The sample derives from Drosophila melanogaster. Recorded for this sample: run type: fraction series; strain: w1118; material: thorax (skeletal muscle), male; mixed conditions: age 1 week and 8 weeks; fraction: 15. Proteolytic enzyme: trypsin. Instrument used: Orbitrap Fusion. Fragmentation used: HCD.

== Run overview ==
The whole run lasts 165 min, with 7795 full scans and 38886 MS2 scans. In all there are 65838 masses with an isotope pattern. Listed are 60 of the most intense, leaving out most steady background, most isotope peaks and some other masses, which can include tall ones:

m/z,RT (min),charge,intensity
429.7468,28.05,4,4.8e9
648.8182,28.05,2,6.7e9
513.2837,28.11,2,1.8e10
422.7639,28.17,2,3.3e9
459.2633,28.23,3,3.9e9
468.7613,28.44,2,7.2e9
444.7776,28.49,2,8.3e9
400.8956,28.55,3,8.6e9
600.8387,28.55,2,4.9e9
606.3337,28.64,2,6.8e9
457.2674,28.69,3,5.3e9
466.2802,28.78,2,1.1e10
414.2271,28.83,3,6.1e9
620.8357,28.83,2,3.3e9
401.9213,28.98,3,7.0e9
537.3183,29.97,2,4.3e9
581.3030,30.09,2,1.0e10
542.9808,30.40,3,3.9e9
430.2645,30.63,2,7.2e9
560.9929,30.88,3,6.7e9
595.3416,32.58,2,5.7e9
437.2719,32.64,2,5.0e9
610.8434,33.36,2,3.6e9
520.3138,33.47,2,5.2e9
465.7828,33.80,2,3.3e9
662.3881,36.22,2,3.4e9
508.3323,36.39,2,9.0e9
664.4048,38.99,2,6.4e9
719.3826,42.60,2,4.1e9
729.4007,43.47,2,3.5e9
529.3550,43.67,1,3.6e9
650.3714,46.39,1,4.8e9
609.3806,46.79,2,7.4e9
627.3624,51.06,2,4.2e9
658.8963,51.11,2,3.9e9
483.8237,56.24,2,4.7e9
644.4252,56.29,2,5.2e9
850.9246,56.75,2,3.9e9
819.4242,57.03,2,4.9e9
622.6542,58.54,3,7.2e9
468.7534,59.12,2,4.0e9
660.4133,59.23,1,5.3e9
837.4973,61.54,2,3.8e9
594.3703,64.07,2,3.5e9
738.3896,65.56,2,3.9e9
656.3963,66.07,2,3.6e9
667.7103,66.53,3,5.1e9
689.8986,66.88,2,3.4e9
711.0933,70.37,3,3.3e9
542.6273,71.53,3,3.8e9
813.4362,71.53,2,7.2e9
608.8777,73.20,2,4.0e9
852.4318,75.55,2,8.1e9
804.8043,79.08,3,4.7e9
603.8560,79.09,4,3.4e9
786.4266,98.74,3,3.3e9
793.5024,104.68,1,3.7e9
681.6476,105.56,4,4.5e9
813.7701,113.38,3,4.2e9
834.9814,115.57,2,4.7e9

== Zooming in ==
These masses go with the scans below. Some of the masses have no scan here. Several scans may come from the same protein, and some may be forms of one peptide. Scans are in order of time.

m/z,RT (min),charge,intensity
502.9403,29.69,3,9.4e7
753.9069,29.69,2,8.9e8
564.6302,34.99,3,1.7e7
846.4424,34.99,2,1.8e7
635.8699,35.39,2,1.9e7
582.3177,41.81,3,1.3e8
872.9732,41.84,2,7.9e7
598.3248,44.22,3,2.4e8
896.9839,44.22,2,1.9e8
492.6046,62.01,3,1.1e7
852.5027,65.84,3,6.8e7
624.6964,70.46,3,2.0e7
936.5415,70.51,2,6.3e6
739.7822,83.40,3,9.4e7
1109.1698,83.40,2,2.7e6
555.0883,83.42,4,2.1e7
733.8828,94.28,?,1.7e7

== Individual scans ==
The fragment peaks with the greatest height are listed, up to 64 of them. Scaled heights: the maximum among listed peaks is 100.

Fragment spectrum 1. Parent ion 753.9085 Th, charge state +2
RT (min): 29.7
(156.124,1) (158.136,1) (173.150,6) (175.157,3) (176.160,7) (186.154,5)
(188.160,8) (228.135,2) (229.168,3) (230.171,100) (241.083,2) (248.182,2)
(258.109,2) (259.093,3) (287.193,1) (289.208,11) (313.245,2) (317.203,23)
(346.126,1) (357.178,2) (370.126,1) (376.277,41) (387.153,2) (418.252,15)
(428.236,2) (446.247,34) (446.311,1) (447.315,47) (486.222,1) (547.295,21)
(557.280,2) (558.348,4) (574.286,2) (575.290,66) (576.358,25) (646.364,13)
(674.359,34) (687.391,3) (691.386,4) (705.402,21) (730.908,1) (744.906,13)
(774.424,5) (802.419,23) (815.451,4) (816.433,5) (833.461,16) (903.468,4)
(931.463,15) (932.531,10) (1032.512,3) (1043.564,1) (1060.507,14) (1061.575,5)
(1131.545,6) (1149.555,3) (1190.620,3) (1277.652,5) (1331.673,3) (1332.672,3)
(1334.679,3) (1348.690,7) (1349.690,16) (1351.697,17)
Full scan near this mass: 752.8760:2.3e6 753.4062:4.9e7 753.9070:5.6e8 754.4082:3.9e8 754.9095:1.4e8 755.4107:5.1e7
Peptide matches:
1. [TMT6plex]-SEEVQEEAK[TMT6plex] (very strong, 99%)
Peaks accounted for:
(156.124,1) [unassigned] (158.136,1) [unassigned] (173.150,6) [unassigned] (175.157,3) [unassigned] (176.160,7) [unassigned] (186.154,5) [unassigned]
(188.160,8) [unassigned] (228.135,2) [internal VQ] (229.168,3) [unassigned] (230.171,100) [tag ion] (241.083,2) [internal EE-H2O] (248.182,2) [unassigned]
(258.109,2) [internal QE] (259.093,3) [internal EE] (287.193,1) [unassigned] (289.208,11) [a1+] (313.245,2) [unassigned] (317.203,23) [b1+]
(346.126,1) [unassigned] (357.178,2) [internal EVQ] (370.126,1) [unassigned] (376.277,41) [y1+] (387.153,2) [internal QEE] (418.252,15) [a2+]
(428.236,2) [b2-H2O+] (446.247,34) [b2+] (446.311,1) [unassigned] (447.315,47) [y2+] (486.222,1) [internal EEVQ] (547.295,21) [a3+]
(557.280,2) [b3-H2O+] (558.348,4) [y3-H2O+] (574.286,2) [unassigned] (575.290,66) [b3+] (576.358,25) [y3+] (646.364,13) [a4+]
(674.359,34) [b4+] (687.391,3) [y4-H2O+] (691.386,4) [unassigned] (705.402,21) [y4+] (730.908,1) [unassigned] (744.906,13) [precursor-H2O++]
(774.424,5) [a5+] (802.419,23) [b5+] (815.451,4) [y5-H2O+] (816.433,5) [y5-NH3+] (833.461,16) [y5+] (903.468,4) [a6+]
(931.463,15) [b6+] (932.531,10) [y6+] (1032.512,3) [a7+] (1043.564,1) [y7-H2O+] (1060.507,14) [b7+] (1061.575,5) [y7+]
(1131.545,6) [b8+] (1149.555,3) [unassigned] (1190.620,3) [y8+] (1277.652,5) [unassigned] (1331.673,3) [unassigned] (1332.672,3) [unassigned]
(1334.679,3) [unassigned] (1348.690,7) [unassigned] (1349.690,16) [unassigned] (1351.697,17) [unassigned]

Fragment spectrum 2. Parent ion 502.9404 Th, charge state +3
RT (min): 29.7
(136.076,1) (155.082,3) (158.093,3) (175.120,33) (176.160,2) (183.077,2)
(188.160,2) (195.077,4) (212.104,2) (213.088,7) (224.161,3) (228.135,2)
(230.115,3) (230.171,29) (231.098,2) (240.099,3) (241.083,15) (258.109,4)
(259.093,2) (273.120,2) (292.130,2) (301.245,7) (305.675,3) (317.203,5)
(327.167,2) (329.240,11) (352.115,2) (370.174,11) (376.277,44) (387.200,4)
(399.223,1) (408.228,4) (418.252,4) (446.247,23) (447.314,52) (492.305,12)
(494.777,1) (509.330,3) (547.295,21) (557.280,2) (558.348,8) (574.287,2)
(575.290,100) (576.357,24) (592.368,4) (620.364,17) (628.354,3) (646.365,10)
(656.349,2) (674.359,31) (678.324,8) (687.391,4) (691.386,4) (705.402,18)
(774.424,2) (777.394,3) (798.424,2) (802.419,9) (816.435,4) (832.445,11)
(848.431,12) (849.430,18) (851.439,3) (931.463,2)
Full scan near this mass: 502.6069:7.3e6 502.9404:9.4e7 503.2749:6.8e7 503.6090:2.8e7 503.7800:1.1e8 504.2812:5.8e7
The same neutral mass as scan 1, at another charge and at about the same time. Recurring here: scan 1's b3+, b4+, b5+, b6+, y1+, y2+, y3+ and y4+.
Peptide matches:
1. [TMT6plex]-SEEVQEEAK[TMT6plex] (very strong, 99%)
Peaks accounted for:
(136.076,1) [unassigned] (155.082,3) [unassigned] (158.093,3) [unassigned] (175.120,33) [unassigned] (176.160,2) [unassigned] (183.077,2) [unassigned]
(188.160,2) [unassigned] (195.077,4) [unassigned] (212.104,2) [unassigned] (213.088,7) [unassigned] (224.161,3) [y2++] (228.135,2) [internal VQ]
(230.115,3) [internal QE-CO] (230.171,29) [tag ion] (231.098,2) [internal EE-CO] (240.099,3) [internal QE-H2O] (241.083,15) [internal EE-H2O] (258.109,4) [internal QE]
(259.093,2) [internal EE] (273.120,2) [unassigned] (292.130,2) [unassigned] (301.245,7) [unassigned] (305.675,3) [unassigned] (317.203,5) [b1+]
(327.167,2) [unassigned] (329.240,11) [unassigned] (352.115,2) [unassigned] (370.174,11) [unassigned] (376.277,44) [y1+] (387.200,4) [unassigned]
(399.223,1) [unassigned] (408.228,4) [y5-H2O++] (418.252,4) [a2+] (446.247,23) [b2+] (447.314,52) [y2+] (492.305,12) [unassigned]
(494.777,1) [unassigned] (509.330,3) [unassigned] (547.295,21) [a3+] (557.280,2) [b3-H2O+] (558.348,8) [y3-H2O+] (574.287,2) [unassigned]
(575.290,100) [b3+] (576.357,24) [y3+] (592.368,4) [unassigned] (620.364,17) [unassigned] (628.354,3) [unassigned] (646.365,10) [a4+]
(656.349,2) [b4-H2O+] (674.359,31) [b4+] (678.324,8) [unassigned] (687.391,4) [y4-H2O+] (691.386,4) [unassigned] (705.402,18) [y4+]
(774.424,2) [a5+] (777.394,3) [unassigned] (798.424,2) [unassigned] (802.419,9) [b5+] (816.435,4) [y5-NH3+] (832.445,11) [unassigned]
(848.431,12) [unassigned] (849.430,18) [unassigned] (851.439,3) [unassigned] (931.463,2) [b6+]

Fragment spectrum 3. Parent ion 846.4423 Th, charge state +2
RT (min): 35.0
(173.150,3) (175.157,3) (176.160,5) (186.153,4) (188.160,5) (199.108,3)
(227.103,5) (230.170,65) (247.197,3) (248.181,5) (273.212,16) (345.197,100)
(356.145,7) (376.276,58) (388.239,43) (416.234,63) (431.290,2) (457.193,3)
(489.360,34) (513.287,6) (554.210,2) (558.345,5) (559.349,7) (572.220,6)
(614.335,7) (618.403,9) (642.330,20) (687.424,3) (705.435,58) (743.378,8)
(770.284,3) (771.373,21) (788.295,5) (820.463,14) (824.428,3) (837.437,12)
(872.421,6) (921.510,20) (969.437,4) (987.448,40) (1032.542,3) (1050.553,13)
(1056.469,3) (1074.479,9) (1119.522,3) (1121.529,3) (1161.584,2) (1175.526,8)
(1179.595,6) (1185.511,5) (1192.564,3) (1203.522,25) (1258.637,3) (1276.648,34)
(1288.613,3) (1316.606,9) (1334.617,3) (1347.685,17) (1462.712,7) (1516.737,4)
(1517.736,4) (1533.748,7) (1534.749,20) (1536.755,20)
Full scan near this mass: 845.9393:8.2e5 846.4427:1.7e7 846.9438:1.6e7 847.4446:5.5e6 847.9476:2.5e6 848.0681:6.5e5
Peptide matches:
1. [TMT6plex]-DAPEETDSEIK[TMT6plex] (very strong, 99%)
Peaks accounted for:
(173.150,3) [unassigned] (175.157,3) [unassigned] (176.160,5) [unassigned] (186.153,4) [unassigned] (188.160,5) [unassigned] (199.108,3) [internal PE-CO]
(227.103,5) [internal PE] (230.170,65) [tag ion] (247.197,3) [unassigned] (248.181,5) [unassigned] (273.212,16) [unassigned] (345.197,100) [b1+]
(356.145,7) [internal PEE] (376.276,58) [y1+] (388.239,43) [a2+] (416.234,63) [b2+] (431.290,2) [unassigned] (457.193,3) [internal PEET]
(489.360,34) [y2+] (513.287,6) [b3+] (554.210,2) [unassigned] (558.345,5) [unassigned] (559.349,7) [unassigned] (572.220,6) [internal PEETD]
(614.335,7) [a4+] (618.403,9) [y3+] (642.330,20) [b4+] (687.424,3) [y4-H2O+] (705.435,58) [y4+] (743.378,8) [a5+]
(770.284,3) [unassigned] (771.373,21) [b5+] (788.295,5) [unassigned] (820.463,14) [y5+] (824.428,3) [unassigned] (837.437,12) [precursor-H2O++]
(872.421,6) [b6+] (921.510,20) [y6+] (969.437,4) [b7-H2O+] (987.448,40) [b7+] (1032.542,3) [y7-H2O+] (1050.553,13) [y7+]
(1056.469,3) [b8-H2O+] (1074.479,9) [b8+] (1119.522,3) [unassigned] (1121.529,3) [unassigned] (1161.584,2) [y8-H2O+] (1175.526,8) [a9+]
(1179.595,6) [y8+] (1185.511,5) [b9-H2O+] (1192.564,3) [unassigned] (1203.522,25) [b9+] (1258.637,3) [y9-H2O+] (1276.648,34) [y9+]
(1288.613,3) [a10+] (1316.606,9) [b10+] (1334.617,3) [unassigned] (1347.685,17) [y10+] (1462.712,7) [unassigned] (1516.737,4) [unassigned]
(1517.736,4) [unassigned] (1533.748,7) [unassigned] (1534.749,20) [unassigned] (1536.755,20) [unassigned]

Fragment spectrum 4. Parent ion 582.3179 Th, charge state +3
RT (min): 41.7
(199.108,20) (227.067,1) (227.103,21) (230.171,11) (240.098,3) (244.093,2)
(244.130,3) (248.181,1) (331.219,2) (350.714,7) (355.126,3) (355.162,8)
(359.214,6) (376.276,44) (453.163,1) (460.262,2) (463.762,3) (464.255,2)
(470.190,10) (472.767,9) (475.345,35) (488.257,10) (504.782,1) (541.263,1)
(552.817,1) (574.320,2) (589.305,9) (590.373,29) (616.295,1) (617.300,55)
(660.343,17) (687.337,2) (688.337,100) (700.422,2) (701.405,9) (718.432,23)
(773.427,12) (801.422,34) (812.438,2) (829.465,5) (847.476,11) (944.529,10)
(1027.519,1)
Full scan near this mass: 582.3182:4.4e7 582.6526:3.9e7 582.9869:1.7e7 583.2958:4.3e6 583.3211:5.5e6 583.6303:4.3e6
Peptide matches:
1. [TMT6plex]-EEEAIPEQDVK[TMT6plex] (very strong, 99%)
Peaks accounted for:
(199.108,20) [internal PE-CO] (227.067,1) [unassigned] (227.103,21) [internal PE] (230.171,11) [tag ion] (240.098,3) [unassigned] (244.093,2) [internal QD]
(244.130,3) [unassigned] (248.181,1) [unassigned] (331.219,2) [a1+] (350.714,7) [y4-H2O++] (355.126,3) [unassigned] (355.162,8) [internal PEQ]
(359.214,6) [b1+] (376.276,44) [y1+] (453.163,1) [unassigned] (460.262,2) [a2+] (463.762,3) [y6-H2O++] (464.255,2) [y6-NH3++]
(470.190,10) [internal PEQD] (472.767,9) [y6++] (475.345,35) [y2+] (488.257,10) [b2+] (504.782,1) [unassigned] (541.263,1) [unassigned]
(552.817,1) [unassigned] (574.320,2) [unassigned] (589.305,9) [a3+] (590.373,29) [y3+] (616.295,1) [unassigned] (617.300,55) [b3+]
(660.343,17) [a4+] (687.337,2) [unassigned] (688.337,100) [b4+] (700.422,2) [y4-H2O+] (701.405,9) [y4-NH3+] (718.432,23) [y4+]
(773.427,12) [a5+] (801.422,34) [b5+] (812.438,2) [unassigned] (829.465,5) [y5-H2O+] (847.476,11) [y5+] (944.529,10) [y6+]
(1027.519,1) [b7+]

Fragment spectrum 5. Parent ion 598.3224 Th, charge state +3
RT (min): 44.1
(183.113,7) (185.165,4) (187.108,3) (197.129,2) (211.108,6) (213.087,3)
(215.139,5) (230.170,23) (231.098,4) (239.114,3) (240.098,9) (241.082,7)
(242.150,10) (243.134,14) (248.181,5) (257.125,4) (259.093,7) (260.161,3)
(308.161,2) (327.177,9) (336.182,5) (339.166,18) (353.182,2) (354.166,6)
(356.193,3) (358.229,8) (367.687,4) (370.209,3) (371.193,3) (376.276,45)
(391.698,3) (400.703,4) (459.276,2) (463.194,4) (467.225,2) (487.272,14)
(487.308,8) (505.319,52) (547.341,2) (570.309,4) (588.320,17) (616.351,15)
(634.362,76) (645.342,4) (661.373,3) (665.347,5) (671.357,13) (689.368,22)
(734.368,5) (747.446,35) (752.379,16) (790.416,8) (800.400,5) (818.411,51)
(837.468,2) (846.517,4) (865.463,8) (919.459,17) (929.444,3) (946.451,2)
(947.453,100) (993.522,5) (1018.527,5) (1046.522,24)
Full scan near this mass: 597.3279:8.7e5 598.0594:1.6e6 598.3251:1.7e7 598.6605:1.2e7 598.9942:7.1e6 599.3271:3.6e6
Peptide matches:
1. [TMT6plex]-QETTEEVIEEK[TMT6plex] (very strong, 99%)
Peaks accounted for:
(183.113,7) [unassigned] (185.165,4) [unassigned] (187.108,3) [unassigned] (197.129,2) [unassigned] (211.108,6) [unassigned] (213.087,3) [internal ET-H2O]
(215.139,5) [internal IE-CO] (230.170,23) [tag ion] (231.098,4) [internal ET] (239.114,3) [unassigned] (240.098,9) [unassigned] (241.082,7) [internal EE-H2O]
(242.150,10) [unassigned] (243.134,14) [internal IE] (248.181,5) [unassigned] (257.125,4) [unassigned] (259.093,7) [internal EE] (260.161,3) [unassigned]
(308.161,2) [unassigned] (327.177,9) [unassigned] (336.182,5) [unassigned] (339.166,18) [unassigned] (353.182,2) [unassigned] (354.166,6) [unassigned]
(356.193,3) [unassigned] (358.229,8) [b1+] (367.687,4) [unassigned] (370.209,3) [unassigned] (371.193,3) [unassigned] (376.276,45) [y1+]
(391.698,3) [unassigned] (400.703,4) [unassigned] (459.276,2) [a2+] (463.194,4) [unassigned] (467.225,2) [unassigned] (487.272,14) [b2+]
(487.308,8) [y2-H2O+] (505.319,52) [y2+] (547.341,2) [unassigned] (570.309,4) [b3-H2O+] (588.320,17) [b3+] (616.351,15) [y3-H2O+]
(634.362,76) [y3+] (645.342,4) [y9-NH3++] (661.373,3) [a4+] (665.347,5) [unassigned] (671.357,13) [b4-H2O+] (689.368,22) [b4+]
(734.368,5) [unassigned] (747.446,35) [y4+] (752.379,16) [unassigned] (790.416,8) [a5+] (800.400,5) [b5-H2O+] (818.411,51) [b5+]
(837.468,2) [unassigned] (846.517,4) [y5+] (865.463,8) [unassigned] (919.459,17) [a6+] (929.444,3) [b6-H2O+] (946.451,2) [unassigned]
(947.453,100) [b6+] (993.522,5) [unassigned] (1018.527,5) [a7+] (1046.522,24) [b7+]

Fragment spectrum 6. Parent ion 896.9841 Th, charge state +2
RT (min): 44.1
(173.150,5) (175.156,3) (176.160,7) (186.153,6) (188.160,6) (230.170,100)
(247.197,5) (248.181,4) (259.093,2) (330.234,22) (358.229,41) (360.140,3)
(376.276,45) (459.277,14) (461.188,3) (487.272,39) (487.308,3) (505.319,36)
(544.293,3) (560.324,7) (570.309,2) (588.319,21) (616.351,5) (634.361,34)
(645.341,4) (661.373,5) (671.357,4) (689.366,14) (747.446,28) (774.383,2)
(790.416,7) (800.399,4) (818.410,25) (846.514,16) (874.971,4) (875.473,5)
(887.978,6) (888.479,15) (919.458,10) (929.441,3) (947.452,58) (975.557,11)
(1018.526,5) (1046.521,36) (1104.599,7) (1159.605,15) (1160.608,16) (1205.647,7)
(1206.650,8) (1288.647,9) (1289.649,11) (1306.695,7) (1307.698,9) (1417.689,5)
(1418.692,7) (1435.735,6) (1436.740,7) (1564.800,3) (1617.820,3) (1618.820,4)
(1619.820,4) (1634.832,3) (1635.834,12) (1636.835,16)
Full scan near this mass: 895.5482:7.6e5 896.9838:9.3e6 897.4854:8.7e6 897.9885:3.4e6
The same neutral mass as scan 5, in a different charge state and at about the same time. The peaks in common include that scan's b5+, b6+, b7+, y1+, y2+, y3+, y4+ and y5+.
Peptide matches:
1. [TMT6plex]-QETTEEVIEEK[TMT6plex] (very strong, 99%)
Peaks accounted for:
(173.150,5) [unassigned] (175.156,3) [unassigned] (176.160,7) [unassigned] (186.153,6) [unassigned] (188.160,6) [unassigned] (230.170,100) [tag ion]
(247.197,5) [unassigned] (248.181,4) [unassigned] (259.093,2) [internal EE] (330.234,22) [a1+] (358.229,41) [b1+] (360.140,3) [internal TEE]
(376.276,45) [y1+] (459.277,14) [a2+] (461.188,3) [internal ETTE] (487.272,39) [b2+] (487.308,3) [y2-H2O+] (505.319,36) [y2+]
(544.293,3) [y7-NH3++] (560.324,7) [a3+] (570.309,2) [b3-H2O+] (588.319,21) [b3+] (616.351,5) [y3-H2O+] (634.361,34) [y3+]
(645.341,4) [y9-NH3++] (661.373,5) [a4+] (671.357,4) [b4-H2O+] (689.366,14) [b4+] (747.446,28) [y4+] (774.383,2) [unassigned]
(790.416,7) [a5+] (800.399,4) [b5-H2O+] (818.410,25) [b5+] (846.514,16) [y5+] (874.971,4) [unassigned] (875.473,5) [unassigned]
(887.978,6) [precursor-H2O++] (888.479,15) [unassigned] (919.458,10) [a6+] (929.441,3) [b6-H2O+] (947.452,58) [b6+] (975.557,11) [y6+]
(1018.526,5) [a7+] (1046.521,36) [b7+] (1104.599,7) [y7+] (1159.605,15) [b8+] (1160.608,16) [b8+ 13C] (1205.647,7) [y8+]
(1206.650,8) [y8+ 13C] (1288.647,9) [b9+] (1289.649,11) [b9+ 13C] (1306.695,7) [y9+] (1307.698,9) [y9+ 13C] (1417.689,5) [b10+]
(1418.692,7) [b10+ 13C] (1435.735,6) [y10+] (1436.740,7) [y10+ 13C] (1564.800,3) [unassigned] (1617.820,3) [unassigned] (1618.820,4) [unassigned]
(1619.820,4) [unassigned] (1634.832,3) [unassigned] (1635.834,12) [unassigned] (1636.835,16) [unassigned]

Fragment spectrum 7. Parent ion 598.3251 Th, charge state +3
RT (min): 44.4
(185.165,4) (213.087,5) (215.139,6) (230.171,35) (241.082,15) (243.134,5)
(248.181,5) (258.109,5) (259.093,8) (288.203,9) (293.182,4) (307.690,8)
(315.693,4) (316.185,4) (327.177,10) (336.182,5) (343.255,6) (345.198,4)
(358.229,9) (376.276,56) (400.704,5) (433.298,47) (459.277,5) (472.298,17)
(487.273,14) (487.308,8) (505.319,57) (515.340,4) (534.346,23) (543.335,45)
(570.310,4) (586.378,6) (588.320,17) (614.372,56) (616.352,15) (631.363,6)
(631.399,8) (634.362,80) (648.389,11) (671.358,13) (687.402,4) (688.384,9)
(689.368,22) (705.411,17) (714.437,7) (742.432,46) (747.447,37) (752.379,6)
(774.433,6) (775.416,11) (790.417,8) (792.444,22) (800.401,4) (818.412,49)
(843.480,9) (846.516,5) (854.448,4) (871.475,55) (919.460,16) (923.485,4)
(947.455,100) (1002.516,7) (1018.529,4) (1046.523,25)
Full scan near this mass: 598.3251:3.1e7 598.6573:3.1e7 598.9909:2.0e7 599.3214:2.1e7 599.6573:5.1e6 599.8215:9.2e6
Same neutral mass as scan 6, in a different charge state and at about the same time. The peaks in common include that scan's b5+, b6+, b7+, y1+, y2+, y3+, y4+ and y5+.
Peptide matches:
1. [TMT6plex]-QETTEEVIEEK[TMT6plex] (very strong, 99%)
Peaks accounted for:
(185.165,4) [unassigned] (213.087,5) [unassigned] (215.139,6) [internal IE-CO] (230.171,35) [tag ion] (241.082,15) [internal EE-H2O] (243.134,5) [internal IE]
(248.181,5) [unassigned] (258.109,5) [unassigned] (259.093,8) [internal EE] (288.203,9) [unassigned] (293.182,4) [unassigned] (307.690,8) [unassigned]
(315.693,4) [unassigned] (316.185,4) [unassigned] (327.177,10) [unassigned] (336.182,5) [unassigned] (343.255,6) [unassigned] (345.198,4) [unassigned]
(358.229,9) [b1+] (376.276,56) [y1+] (400.704,5) [unassigned] (433.298,47) [unassigned] (459.277,5) [a2+] (472.298,17) [unassigned]
(487.273,14) [b2+] (487.308,8) [y2-H2O+] (505.319,57) [y2+] (515.340,4) [unassigned] (534.346,23) [unassigned] (543.335,45) [unassigned]
(570.310,4) [b3-H2O+] (586.378,6) [unassigned] (588.320,17) [b3+] (614.372,56) [unassigned] (616.352,15) [y3-H2O+] (631.363,6) [unassigned]
(631.399,8) [unassigned] (634.362,80) [y3+] (648.389,11) [unassigned] (671.358,13) [b4-H2O+] (687.402,4) [unassigned] (688.384,9) [unassigned]
(689.368,22) [b4+] (705.411,17) [unassigned] (714.437,7) [unassigned] (742.432,46) [unassigned] (747.447,37) [y4+] (752.379,6) [unassigned]
(774.433,6) [unassigned] (775.416,11) [unassigned] (790.417,8) [a5+] (792.444,22) [unassigned] (800.401,4) [b5-H2O+] (818.412,49) [b5+]
(843.480,9) [unassigned] (846.516,5) [y5+] (854.448,4) [unassigned] (871.475,55) [unassigned] (919.460,16) [a6+] (923.485,4) [unassigned]
(947.455,100) [b6+] (1002.516,7) [unassigned] (1018.529,4) [a7+] (1046.523,25) [b7+]
Looks chimeric with: [TMT6plex]-LEAAQEMSGNTGK[TMT6plex]/3 at m/z 598.66, with y2+ 433.298, b2+ 472.298, y3+ 534.346, b3+ 543.335, b4+ 614.372, y4+ 648.389, y5+ 705.411, b5+ 742.432, y6+ 792.444, b6+ 871.475, y7+ 923.485, b7+ 1002.516

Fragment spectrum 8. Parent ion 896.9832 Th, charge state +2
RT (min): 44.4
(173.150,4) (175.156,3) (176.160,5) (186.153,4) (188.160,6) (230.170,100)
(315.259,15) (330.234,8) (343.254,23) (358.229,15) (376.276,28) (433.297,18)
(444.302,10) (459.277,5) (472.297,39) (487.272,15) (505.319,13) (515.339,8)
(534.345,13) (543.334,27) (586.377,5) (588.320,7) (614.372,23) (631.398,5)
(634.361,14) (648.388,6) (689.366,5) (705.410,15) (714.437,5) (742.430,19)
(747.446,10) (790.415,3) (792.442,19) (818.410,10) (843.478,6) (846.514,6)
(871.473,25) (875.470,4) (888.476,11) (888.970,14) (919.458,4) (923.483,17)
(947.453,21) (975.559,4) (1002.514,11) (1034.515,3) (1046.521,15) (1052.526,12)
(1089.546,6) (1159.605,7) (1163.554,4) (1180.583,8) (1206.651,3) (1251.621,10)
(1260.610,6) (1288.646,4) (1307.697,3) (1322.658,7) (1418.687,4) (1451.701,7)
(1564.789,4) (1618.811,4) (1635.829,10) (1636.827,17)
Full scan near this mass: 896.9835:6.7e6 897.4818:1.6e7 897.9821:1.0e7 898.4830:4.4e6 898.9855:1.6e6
Same neutral mass as scan 7, in a different charge state and at about the same time. Shared peaks include that scan's b5+, b6+, b7+, y1+, y2+, y3+, y4+ and y5+.
Peptide matches:
1. [TMT6plex]-QETTEEVIEEK[TMT6plex] (very strong, 99%)
Peaks accounted for:
(173.150,4) [unassigned] (175.156,3) [unassigned] (176.160,5) [unassigned] (186.153,4) [unassigned] (188.160,6) [unassigned] (230.170,100) [tag ion]
(315.259,15) [unassigned] (330.234,8) [a1+] (343.254,23) [unassigned] (358.229,15) [b1+] (376.276,28) [y1+] (433.297,18) [unassigned]
(444.302,10) [unassigned] (459.277,5) [a2+] (472.297,39) [unassigned] (487.272,15) [b2+] (505.319,13) [y2+] (515.339,8) [unassigned]
(534.345,13) [unassigned] (543.334,27) [unassigned] (586.377,5) [unassigned] (588.320,7) [b3+] (614.372,23) [unassigned] (631.398,5) [unassigned]
(634.361,14) [y3+] (648.388,6) [unassigned] (689.366,5) [b4+] (705.410,15) [unassigned] (714.437,5) [unassigned] (742.430,19) [unassigned]
(747.446,10) [y4+] (790.415,3) [a5+] (792.442,19) [unassigned] (818.410,10) [b5+] (843.478,6) [unassigned] (846.514,6) [y5+]
(871.473,25) [unassigned] (875.470,4) [unassigned] (888.476,11) [precursor-NH3++] (888.970,14) [precursor-NH3++ 13C] (919.458,4) [a6+] (923.483,17) [unassigned]
(947.453,21) [b6+] (975.559,4) [y6+] (1002.514,11) [unassigned] (1034.515,3) [unassigned] (1046.521,15) [b7+] (1052.526,12) [unassigned]
(1089.546,6) [unassigned] (1159.605,7) [b8+] (1163.554,4) [unassigned] (1180.583,8) [unassigned] (1206.651,3) [unassigned] (1251.621,10) [unassigned]
(1260.610,6) [unassigned] (1288.646,4) [b9+] (1307.697,3) [unassigned] (1322.658,7) [unassigned] (1418.687,4) [unassigned] (1451.701,7) [unassigned]
(1564.789,4) [unassigned] (1618.811,4) [unassigned] (1635.829,10) [unassigned] (1636.827,17) [unassigned]
Looks chimeric with: [TMT6plex]-LEAAQEMSGNTGK[TMT6plex]/2 at m/z 897.48, with y2+ 433.297, b2+ 472.297, y3+ 534.345, b3+ 543.334, b4+ 614.372, y4+ 648.388, y5+ 705.410, b5+ 742.430, y6+ 792.442, b6+ 871.473, y7+ 923.483, b7+ 1002.514, y8+ 1052.526, b8+ 1089.546, y9+ 1180.583, y10+ 1251.621, b10+ 1260.610, y11+ 1322.658, b12+ 1418.687, y12+ 1451.701

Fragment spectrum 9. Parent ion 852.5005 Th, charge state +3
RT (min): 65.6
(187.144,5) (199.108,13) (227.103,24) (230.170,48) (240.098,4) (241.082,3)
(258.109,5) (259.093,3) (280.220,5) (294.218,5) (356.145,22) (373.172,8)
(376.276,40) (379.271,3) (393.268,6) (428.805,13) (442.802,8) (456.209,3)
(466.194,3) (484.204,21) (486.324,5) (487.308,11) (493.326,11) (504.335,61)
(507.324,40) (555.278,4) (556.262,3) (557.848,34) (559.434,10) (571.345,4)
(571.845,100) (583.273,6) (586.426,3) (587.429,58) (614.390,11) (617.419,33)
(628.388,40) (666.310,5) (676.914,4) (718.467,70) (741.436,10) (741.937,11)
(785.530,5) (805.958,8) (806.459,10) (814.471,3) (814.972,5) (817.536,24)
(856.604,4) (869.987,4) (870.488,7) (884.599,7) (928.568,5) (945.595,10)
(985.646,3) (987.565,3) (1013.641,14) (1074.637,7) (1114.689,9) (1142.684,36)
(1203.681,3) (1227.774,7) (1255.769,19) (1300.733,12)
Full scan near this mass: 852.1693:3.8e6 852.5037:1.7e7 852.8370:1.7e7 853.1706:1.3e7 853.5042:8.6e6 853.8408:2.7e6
Peptide matches:
1. [TMT6plex]-K[TMT6plex]PTVEELPEEQVTIQK[TMT6plex] (very strong, 99%)
Peaks accounted for:
(187.144,5) [unassigned] (199.108,13) [internal PT] (227.103,24) [internal PE] (230.170,48) [tag ion] (240.098,4) [internal EQ-H2O] (241.082,3) [internal EE-H2O]
(258.109,5) [internal EQ] (259.093,3) [internal EE] (280.220,5) [unassigned] (294.218,5) [b1++] (356.145,22) [internal PEE] (373.172,8) [unassigned]
(376.276,40) [y1+] (379.271,3) [unassigned] (393.268,6) [b3++] (428.805,13) [unassigned] (442.802,8) [b4++] (456.209,3) [unassigned]
(466.194,3) [unassigned] (484.204,21) [internal PEEQ] (486.324,5) [y2-H2O+] (487.308,11) [y2-NH3+] (493.326,11) [unassigned] (504.335,61) [y2+]
(507.324,40) [b5++] (555.278,4) [unassigned] (556.262,3) [internal PTVEE] (557.848,34) [unassigned] (559.434,10) [a1+] (571.345,4) [unassigned]
(571.845,100) [b6++] (583.273,6) [internal PEEQV] (586.426,3) [unassigned] (587.429,58) [b1+] (614.390,11) [unassigned] (617.419,33) [y3+]
(628.388,40) [b7++] (666.310,5) [unassigned] (676.914,4) [b8++] (718.467,70) [y4+] (741.436,10) [b9++] (741.937,11) [b9++ 13C]
(785.530,5) [b3+] (805.958,8) [b10++] (806.459,10) [b10++ 13C] (814.471,3) [unassigned] (814.972,5) [unassigned] (817.536,24) [y5+]
(856.604,4) [a4+] (869.987,4) [b11++] (870.488,7) [b11++ 13C] (884.599,7) [b4+] (928.568,5) [y6-NH3+] (945.595,10) [y6+]
(985.646,3) [a5+] (987.565,3) [unassigned] (1013.641,14) [b5+] (1074.637,7) [y7+] (1114.689,9) [a6+] (1142.684,36) [b6+]
(1203.681,3) [y8+] (1227.774,7) [a7+] (1255.769,19) [b7+] (1300.733,12) [y9+]

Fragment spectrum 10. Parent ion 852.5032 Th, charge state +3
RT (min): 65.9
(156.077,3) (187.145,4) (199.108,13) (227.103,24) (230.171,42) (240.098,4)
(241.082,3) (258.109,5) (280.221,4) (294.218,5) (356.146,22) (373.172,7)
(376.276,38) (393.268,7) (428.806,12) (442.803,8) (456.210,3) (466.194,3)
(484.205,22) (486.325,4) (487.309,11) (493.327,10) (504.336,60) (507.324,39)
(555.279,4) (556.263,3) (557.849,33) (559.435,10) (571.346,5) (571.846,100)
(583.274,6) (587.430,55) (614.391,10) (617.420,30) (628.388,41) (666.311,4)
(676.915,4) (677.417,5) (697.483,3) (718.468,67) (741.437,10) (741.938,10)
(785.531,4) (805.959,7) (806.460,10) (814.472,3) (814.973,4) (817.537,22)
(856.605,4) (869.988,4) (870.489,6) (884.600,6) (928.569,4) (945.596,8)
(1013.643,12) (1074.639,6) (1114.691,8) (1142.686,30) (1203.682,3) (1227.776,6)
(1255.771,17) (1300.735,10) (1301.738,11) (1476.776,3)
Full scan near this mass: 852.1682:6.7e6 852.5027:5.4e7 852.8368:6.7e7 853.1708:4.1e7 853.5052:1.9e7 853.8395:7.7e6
The same precursor as scan 9 and at about the same time. Shared peaks include that scan's y2+, y3+, y4+, y5+, y6+, y7+, y8+ and y9+.
Peptide matches:
1. [TMT6plex]-K[TMT6plex]PTVEELPEEQVTIQK[TMT6plex] (very strong, 99%)
Peaks accounted for:
(156.077,3) [unassigned] (187.145,4) [unassigned] (199.108,13) [internal PT] (227.103,24) [internal PE] (230.171,42) [tag ion] (240.098,4) [internal EQ-H2O]
(241.082,3) [unassigned] (258.109,5) [internal EQ] (280.221,4) [unassigned] (294.218,5) [b1++] (356.146,22) [internal PEE] (373.172,7) [unassigned]
(376.276,38) [y1+] (393.268,7) [b3++] (428.806,12) [unassigned] (442.803,8) [b4++] (456.210,3) [unassigned] (466.194,3) [unassigned]
(484.205,22) [internal PEEQ] (486.325,4) [y2-H2O+] (487.309,11) [y2-NH3+] (493.327,10) [unassigned] (504.336,60) [y2+] (507.324,39) [b5++]
(555.279,4) [unassigned] (556.263,3) [internal PTVEE] (557.849,33) [unassigned] (559.435,10) [a1+] (571.346,5) [unassigned] (571.846,100) [b6++]
(583.274,6) [internal PEEQV] (587.430,55) [b1+] (614.391,10) [unassigned] (617.420,30) [y3+] (628.388,41) [b7++] (666.311,4) [unassigned]
(676.915,4) [b8++] (677.417,5) [b8++ 13C] (697.483,3) [unassigned] (718.468,67) [y4+] (741.437,10) [b9++] (741.938,10) [b9++ 13C]
(785.531,4) [b3+] (805.959,7) [b10++] (806.460,10) [b10++ 13C] (814.472,3) [unassigned] (814.973,4) [unassigned] (817.537,22) [y5+]
(856.605,4) [a4+] (869.988,4) [b11++] (870.489,6) [b11++ 13C] (884.600,6) [b4+] (928.569,4) [y6-NH3+] (945.596,8) [y6+]
(1013.643,12) [b5+] (1074.639,6) [y7+] (1114.691,8) [a6+] (1142.686,30) [b6+] (1203.682,3) [y8+] (1227.776,6) [a7+]
(1255.771,17) [b7+] (1300.735,10) [y9+] (1301.738,11) [y9+ 13C] (1476.776,3) [unassigned]

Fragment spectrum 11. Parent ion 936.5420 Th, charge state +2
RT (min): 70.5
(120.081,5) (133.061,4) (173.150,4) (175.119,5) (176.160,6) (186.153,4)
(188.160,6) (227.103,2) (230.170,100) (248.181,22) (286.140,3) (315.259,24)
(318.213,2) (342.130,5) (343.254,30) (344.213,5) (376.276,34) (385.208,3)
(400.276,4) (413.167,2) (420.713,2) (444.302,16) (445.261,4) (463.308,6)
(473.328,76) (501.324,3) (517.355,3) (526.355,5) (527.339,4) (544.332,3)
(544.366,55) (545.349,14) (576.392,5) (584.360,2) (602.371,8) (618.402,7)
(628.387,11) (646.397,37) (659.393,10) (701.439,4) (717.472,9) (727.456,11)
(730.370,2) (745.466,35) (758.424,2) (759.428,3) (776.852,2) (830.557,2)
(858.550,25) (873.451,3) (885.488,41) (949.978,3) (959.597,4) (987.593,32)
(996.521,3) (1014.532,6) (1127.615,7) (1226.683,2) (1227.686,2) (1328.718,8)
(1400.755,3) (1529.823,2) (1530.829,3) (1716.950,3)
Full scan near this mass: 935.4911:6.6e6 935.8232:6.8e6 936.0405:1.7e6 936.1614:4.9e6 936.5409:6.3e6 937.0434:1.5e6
Peptide matches:
1. [TMT6plex]-ITTTVLEPEDAPK[TMT6plex] (very strong, 99%)
Peaks accounted for:
(120.081,5) [unassigned] (133.061,4) [unassigned] (173.150,4) [unassigned] (175.119,5) [unassigned] (176.160,6) [unassigned] (186.153,4) [unassigned]
(188.160,6) [unassigned] (227.103,2) [internal EP] (230.170,100) [tag ion] (248.181,22) [unassigned] (286.140,3) [unassigned] (315.259,24) [a1+]
(318.213,2) [unassigned] (342.130,5) [internal PED] (343.254,30) [b1+] (344.213,5) [unassigned] (376.276,34) [y1+] (385.208,3) [unassigned]
(400.276,4) [unassigned] (413.167,2) [internal PEDA] (420.713,2) [unassigned] (444.302,16) [b2+] (445.261,4) [unassigned] (463.308,6) [unassigned]
(473.328,76) [y2+] (501.324,3) [unassigned] (517.355,3) [a3+] (526.355,5) [y3-H2O+] (527.339,4) [b3-H2O+] (544.332,3) [unassigned]
(544.366,55) [y3+] (545.349,14) [b3+] (576.392,5) [unassigned] (584.360,2) [unassigned] (602.371,8) [unassigned] (618.402,7) [a4+]
(628.387,11) [b4-H2O+] (646.397,37) [b4+] (659.393,10) [y4+] (701.439,4) [unassigned] (717.472,9) [a5+] (727.456,11) [b5-H2O+]
(730.370,2) [unassigned] (745.466,35) [b5+] (758.424,2) [unassigned] (759.428,3) [unassigned] (776.852,2) [unassigned] (830.557,2) [a6+]
(858.550,25) [b6+] (873.451,3) [unassigned] (885.488,41) [y6+] (949.978,3) [unassigned] (959.597,4) [a7+] (987.593,32) [b7+]
(996.521,3) [y7-H2O+] (1014.532,6) [y7+] (1127.615,7) [y8+] (1226.683,2) [y9+] (1227.686,2) [y9+ 13C] (1328.718,8) [b10+]
(1400.755,3) [unassigned] (1529.823,2) [y12+] (1530.829,3) [y12+ 13C] (1716.950,3) [unassigned]

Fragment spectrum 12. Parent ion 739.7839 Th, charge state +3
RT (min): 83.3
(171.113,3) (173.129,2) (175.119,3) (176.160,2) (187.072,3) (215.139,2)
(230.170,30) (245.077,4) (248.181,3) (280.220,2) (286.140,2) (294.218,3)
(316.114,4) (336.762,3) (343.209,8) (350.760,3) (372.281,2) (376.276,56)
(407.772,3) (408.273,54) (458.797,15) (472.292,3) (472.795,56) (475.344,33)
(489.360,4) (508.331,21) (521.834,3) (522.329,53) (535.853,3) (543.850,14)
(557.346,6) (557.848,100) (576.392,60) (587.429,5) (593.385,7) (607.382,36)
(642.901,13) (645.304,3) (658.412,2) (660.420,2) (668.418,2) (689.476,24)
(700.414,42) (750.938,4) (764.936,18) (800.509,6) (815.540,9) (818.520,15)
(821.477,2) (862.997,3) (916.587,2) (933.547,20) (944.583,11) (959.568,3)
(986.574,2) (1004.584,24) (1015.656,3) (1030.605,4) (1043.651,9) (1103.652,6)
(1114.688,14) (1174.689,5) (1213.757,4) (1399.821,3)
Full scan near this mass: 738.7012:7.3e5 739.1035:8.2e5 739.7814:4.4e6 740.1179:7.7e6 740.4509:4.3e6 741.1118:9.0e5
Peptide matches:
1. [TMT6plex]-K[TMT6plex]IDEVAVADELTVK[TMT6plex] (very strong, 99%)
Peaks accounted for:
(171.113,3) [internal VA] (173.129,2) [unassigned] (175.119,3) [unassigned] (176.160,2) [unassigned] (187.072,3) [internal AD] (215.139,2) [internal LT]
(230.170,30) [tag ion] (245.077,4) [internal DE] (248.181,3) [unassigned] (280.220,2) [unassigned] (286.140,2) [internal VAD] (294.218,3) [b1++]
(316.114,4) [internal ADE] (336.762,3) [unassigned] (343.209,8) [unassigned] (350.760,3) [b2++] (372.281,2) [unassigned] (376.276,56) [y1+]
(407.772,3) [unassigned] (408.273,54) [b3++] (458.797,15) [unassigned] (472.292,3) [unassigned] (472.795,56) [b4++] (475.344,33) [y2+]
(489.360,4) [unassigned] (508.331,21) [unassigned] (521.834,3) [unassigned] (522.329,53) [b5++] (535.853,3) [unassigned] (543.850,14) [unassigned]
(557.346,6) [unassigned] (557.848,100) [b6++] (576.392,60) [y3+] (587.429,5) [b1+] (593.385,7) [unassigned] (607.382,36) [b7++]
(642.901,13) [b8++] (645.304,3) [unassigned] (658.412,2) [unassigned] (660.420,2) [unassigned] (668.418,2) [unassigned] (689.476,24) [y4+]
(700.414,42) [b9++] (750.938,4) [unassigned] (764.936,18) [b10++] (800.509,6) [y5-H2O+] (815.540,9) [b3+] (818.520,15) [y5+]
(821.477,2) [b11++] (862.997,3) [b12-H2O++] (916.587,2) [a4+] (933.547,20) [y6+] (944.583,11) [b4+] (959.568,3) [unassigned]
(986.574,2) [y7-H2O+] (1004.584,24) [y7+] (1015.656,3) [a5+] (1030.605,4) [unassigned] (1043.651,9) [b5+] (1103.652,6) [y8+]
(1114.688,14) [b6+] (1174.689,5) [y9+] (1213.757,4) [b7+] (1399.821,3) [b9+]

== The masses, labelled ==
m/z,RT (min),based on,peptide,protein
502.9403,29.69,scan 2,[TMT6plex]-SEEVQEEAK[TMT6plex],sls
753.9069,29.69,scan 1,[TMT6plex]-SEEVQEEAK[TMT6plex],sls
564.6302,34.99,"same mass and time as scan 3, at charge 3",[TMT6plex]-DAPEETDSEIK[TMT6plex],sls
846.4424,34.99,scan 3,[TMT6plex]-DAPEETDSEIK[TMT6plex],sls
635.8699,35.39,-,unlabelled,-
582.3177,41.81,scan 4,[TMT6plex]-EEEAIPEQDVK[TMT6plex],sls
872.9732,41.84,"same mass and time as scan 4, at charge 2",[TMT6plex]-EEEAIPEQDVK[TMT6plex],sls
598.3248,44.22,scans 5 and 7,[TMT6plex]-QETTEEVIEEK[TMT6plex],sls
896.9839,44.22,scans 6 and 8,[TMT6plex]-QETTEEVIEEK[TMT6plex],sls
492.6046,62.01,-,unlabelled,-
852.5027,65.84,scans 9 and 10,[TMT6plex]-K[TMT6plex]PTVEELPEEQVTIQK[TMT6plex],sls
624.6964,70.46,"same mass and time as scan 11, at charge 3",[TMT6plex]-ITTTVLEPEDAPK[TMT6plex],sls
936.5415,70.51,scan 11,[TMT6plex]-ITTTVLEPEDAPK[TMT6plex],sls
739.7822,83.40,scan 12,[TMT6plex]-K[TMT6plex]IDEVAVADELTVK[TMT6plex],sls
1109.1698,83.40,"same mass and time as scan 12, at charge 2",[TMT6plex]-K[TMT6plex]IDEVAVADELTVK[TMT6plex],sls
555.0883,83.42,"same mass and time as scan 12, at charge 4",[TMT6plex]-K[TMT6plex]IDEVAVADELTVK[TMT6plex],sls
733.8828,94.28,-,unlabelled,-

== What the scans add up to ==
- Scans 1, 2, 3, 4, 5, 6, 7, 8, 9, 10, 11 and 12: 7 peptides of Titin (sls, Q9I7U4). These scans cover residues 15111-15121, 15128-15138, 15263-15275, 15288-15298, 15847-15862, 15989-15997 and 16005-16018 of its 18141 residues.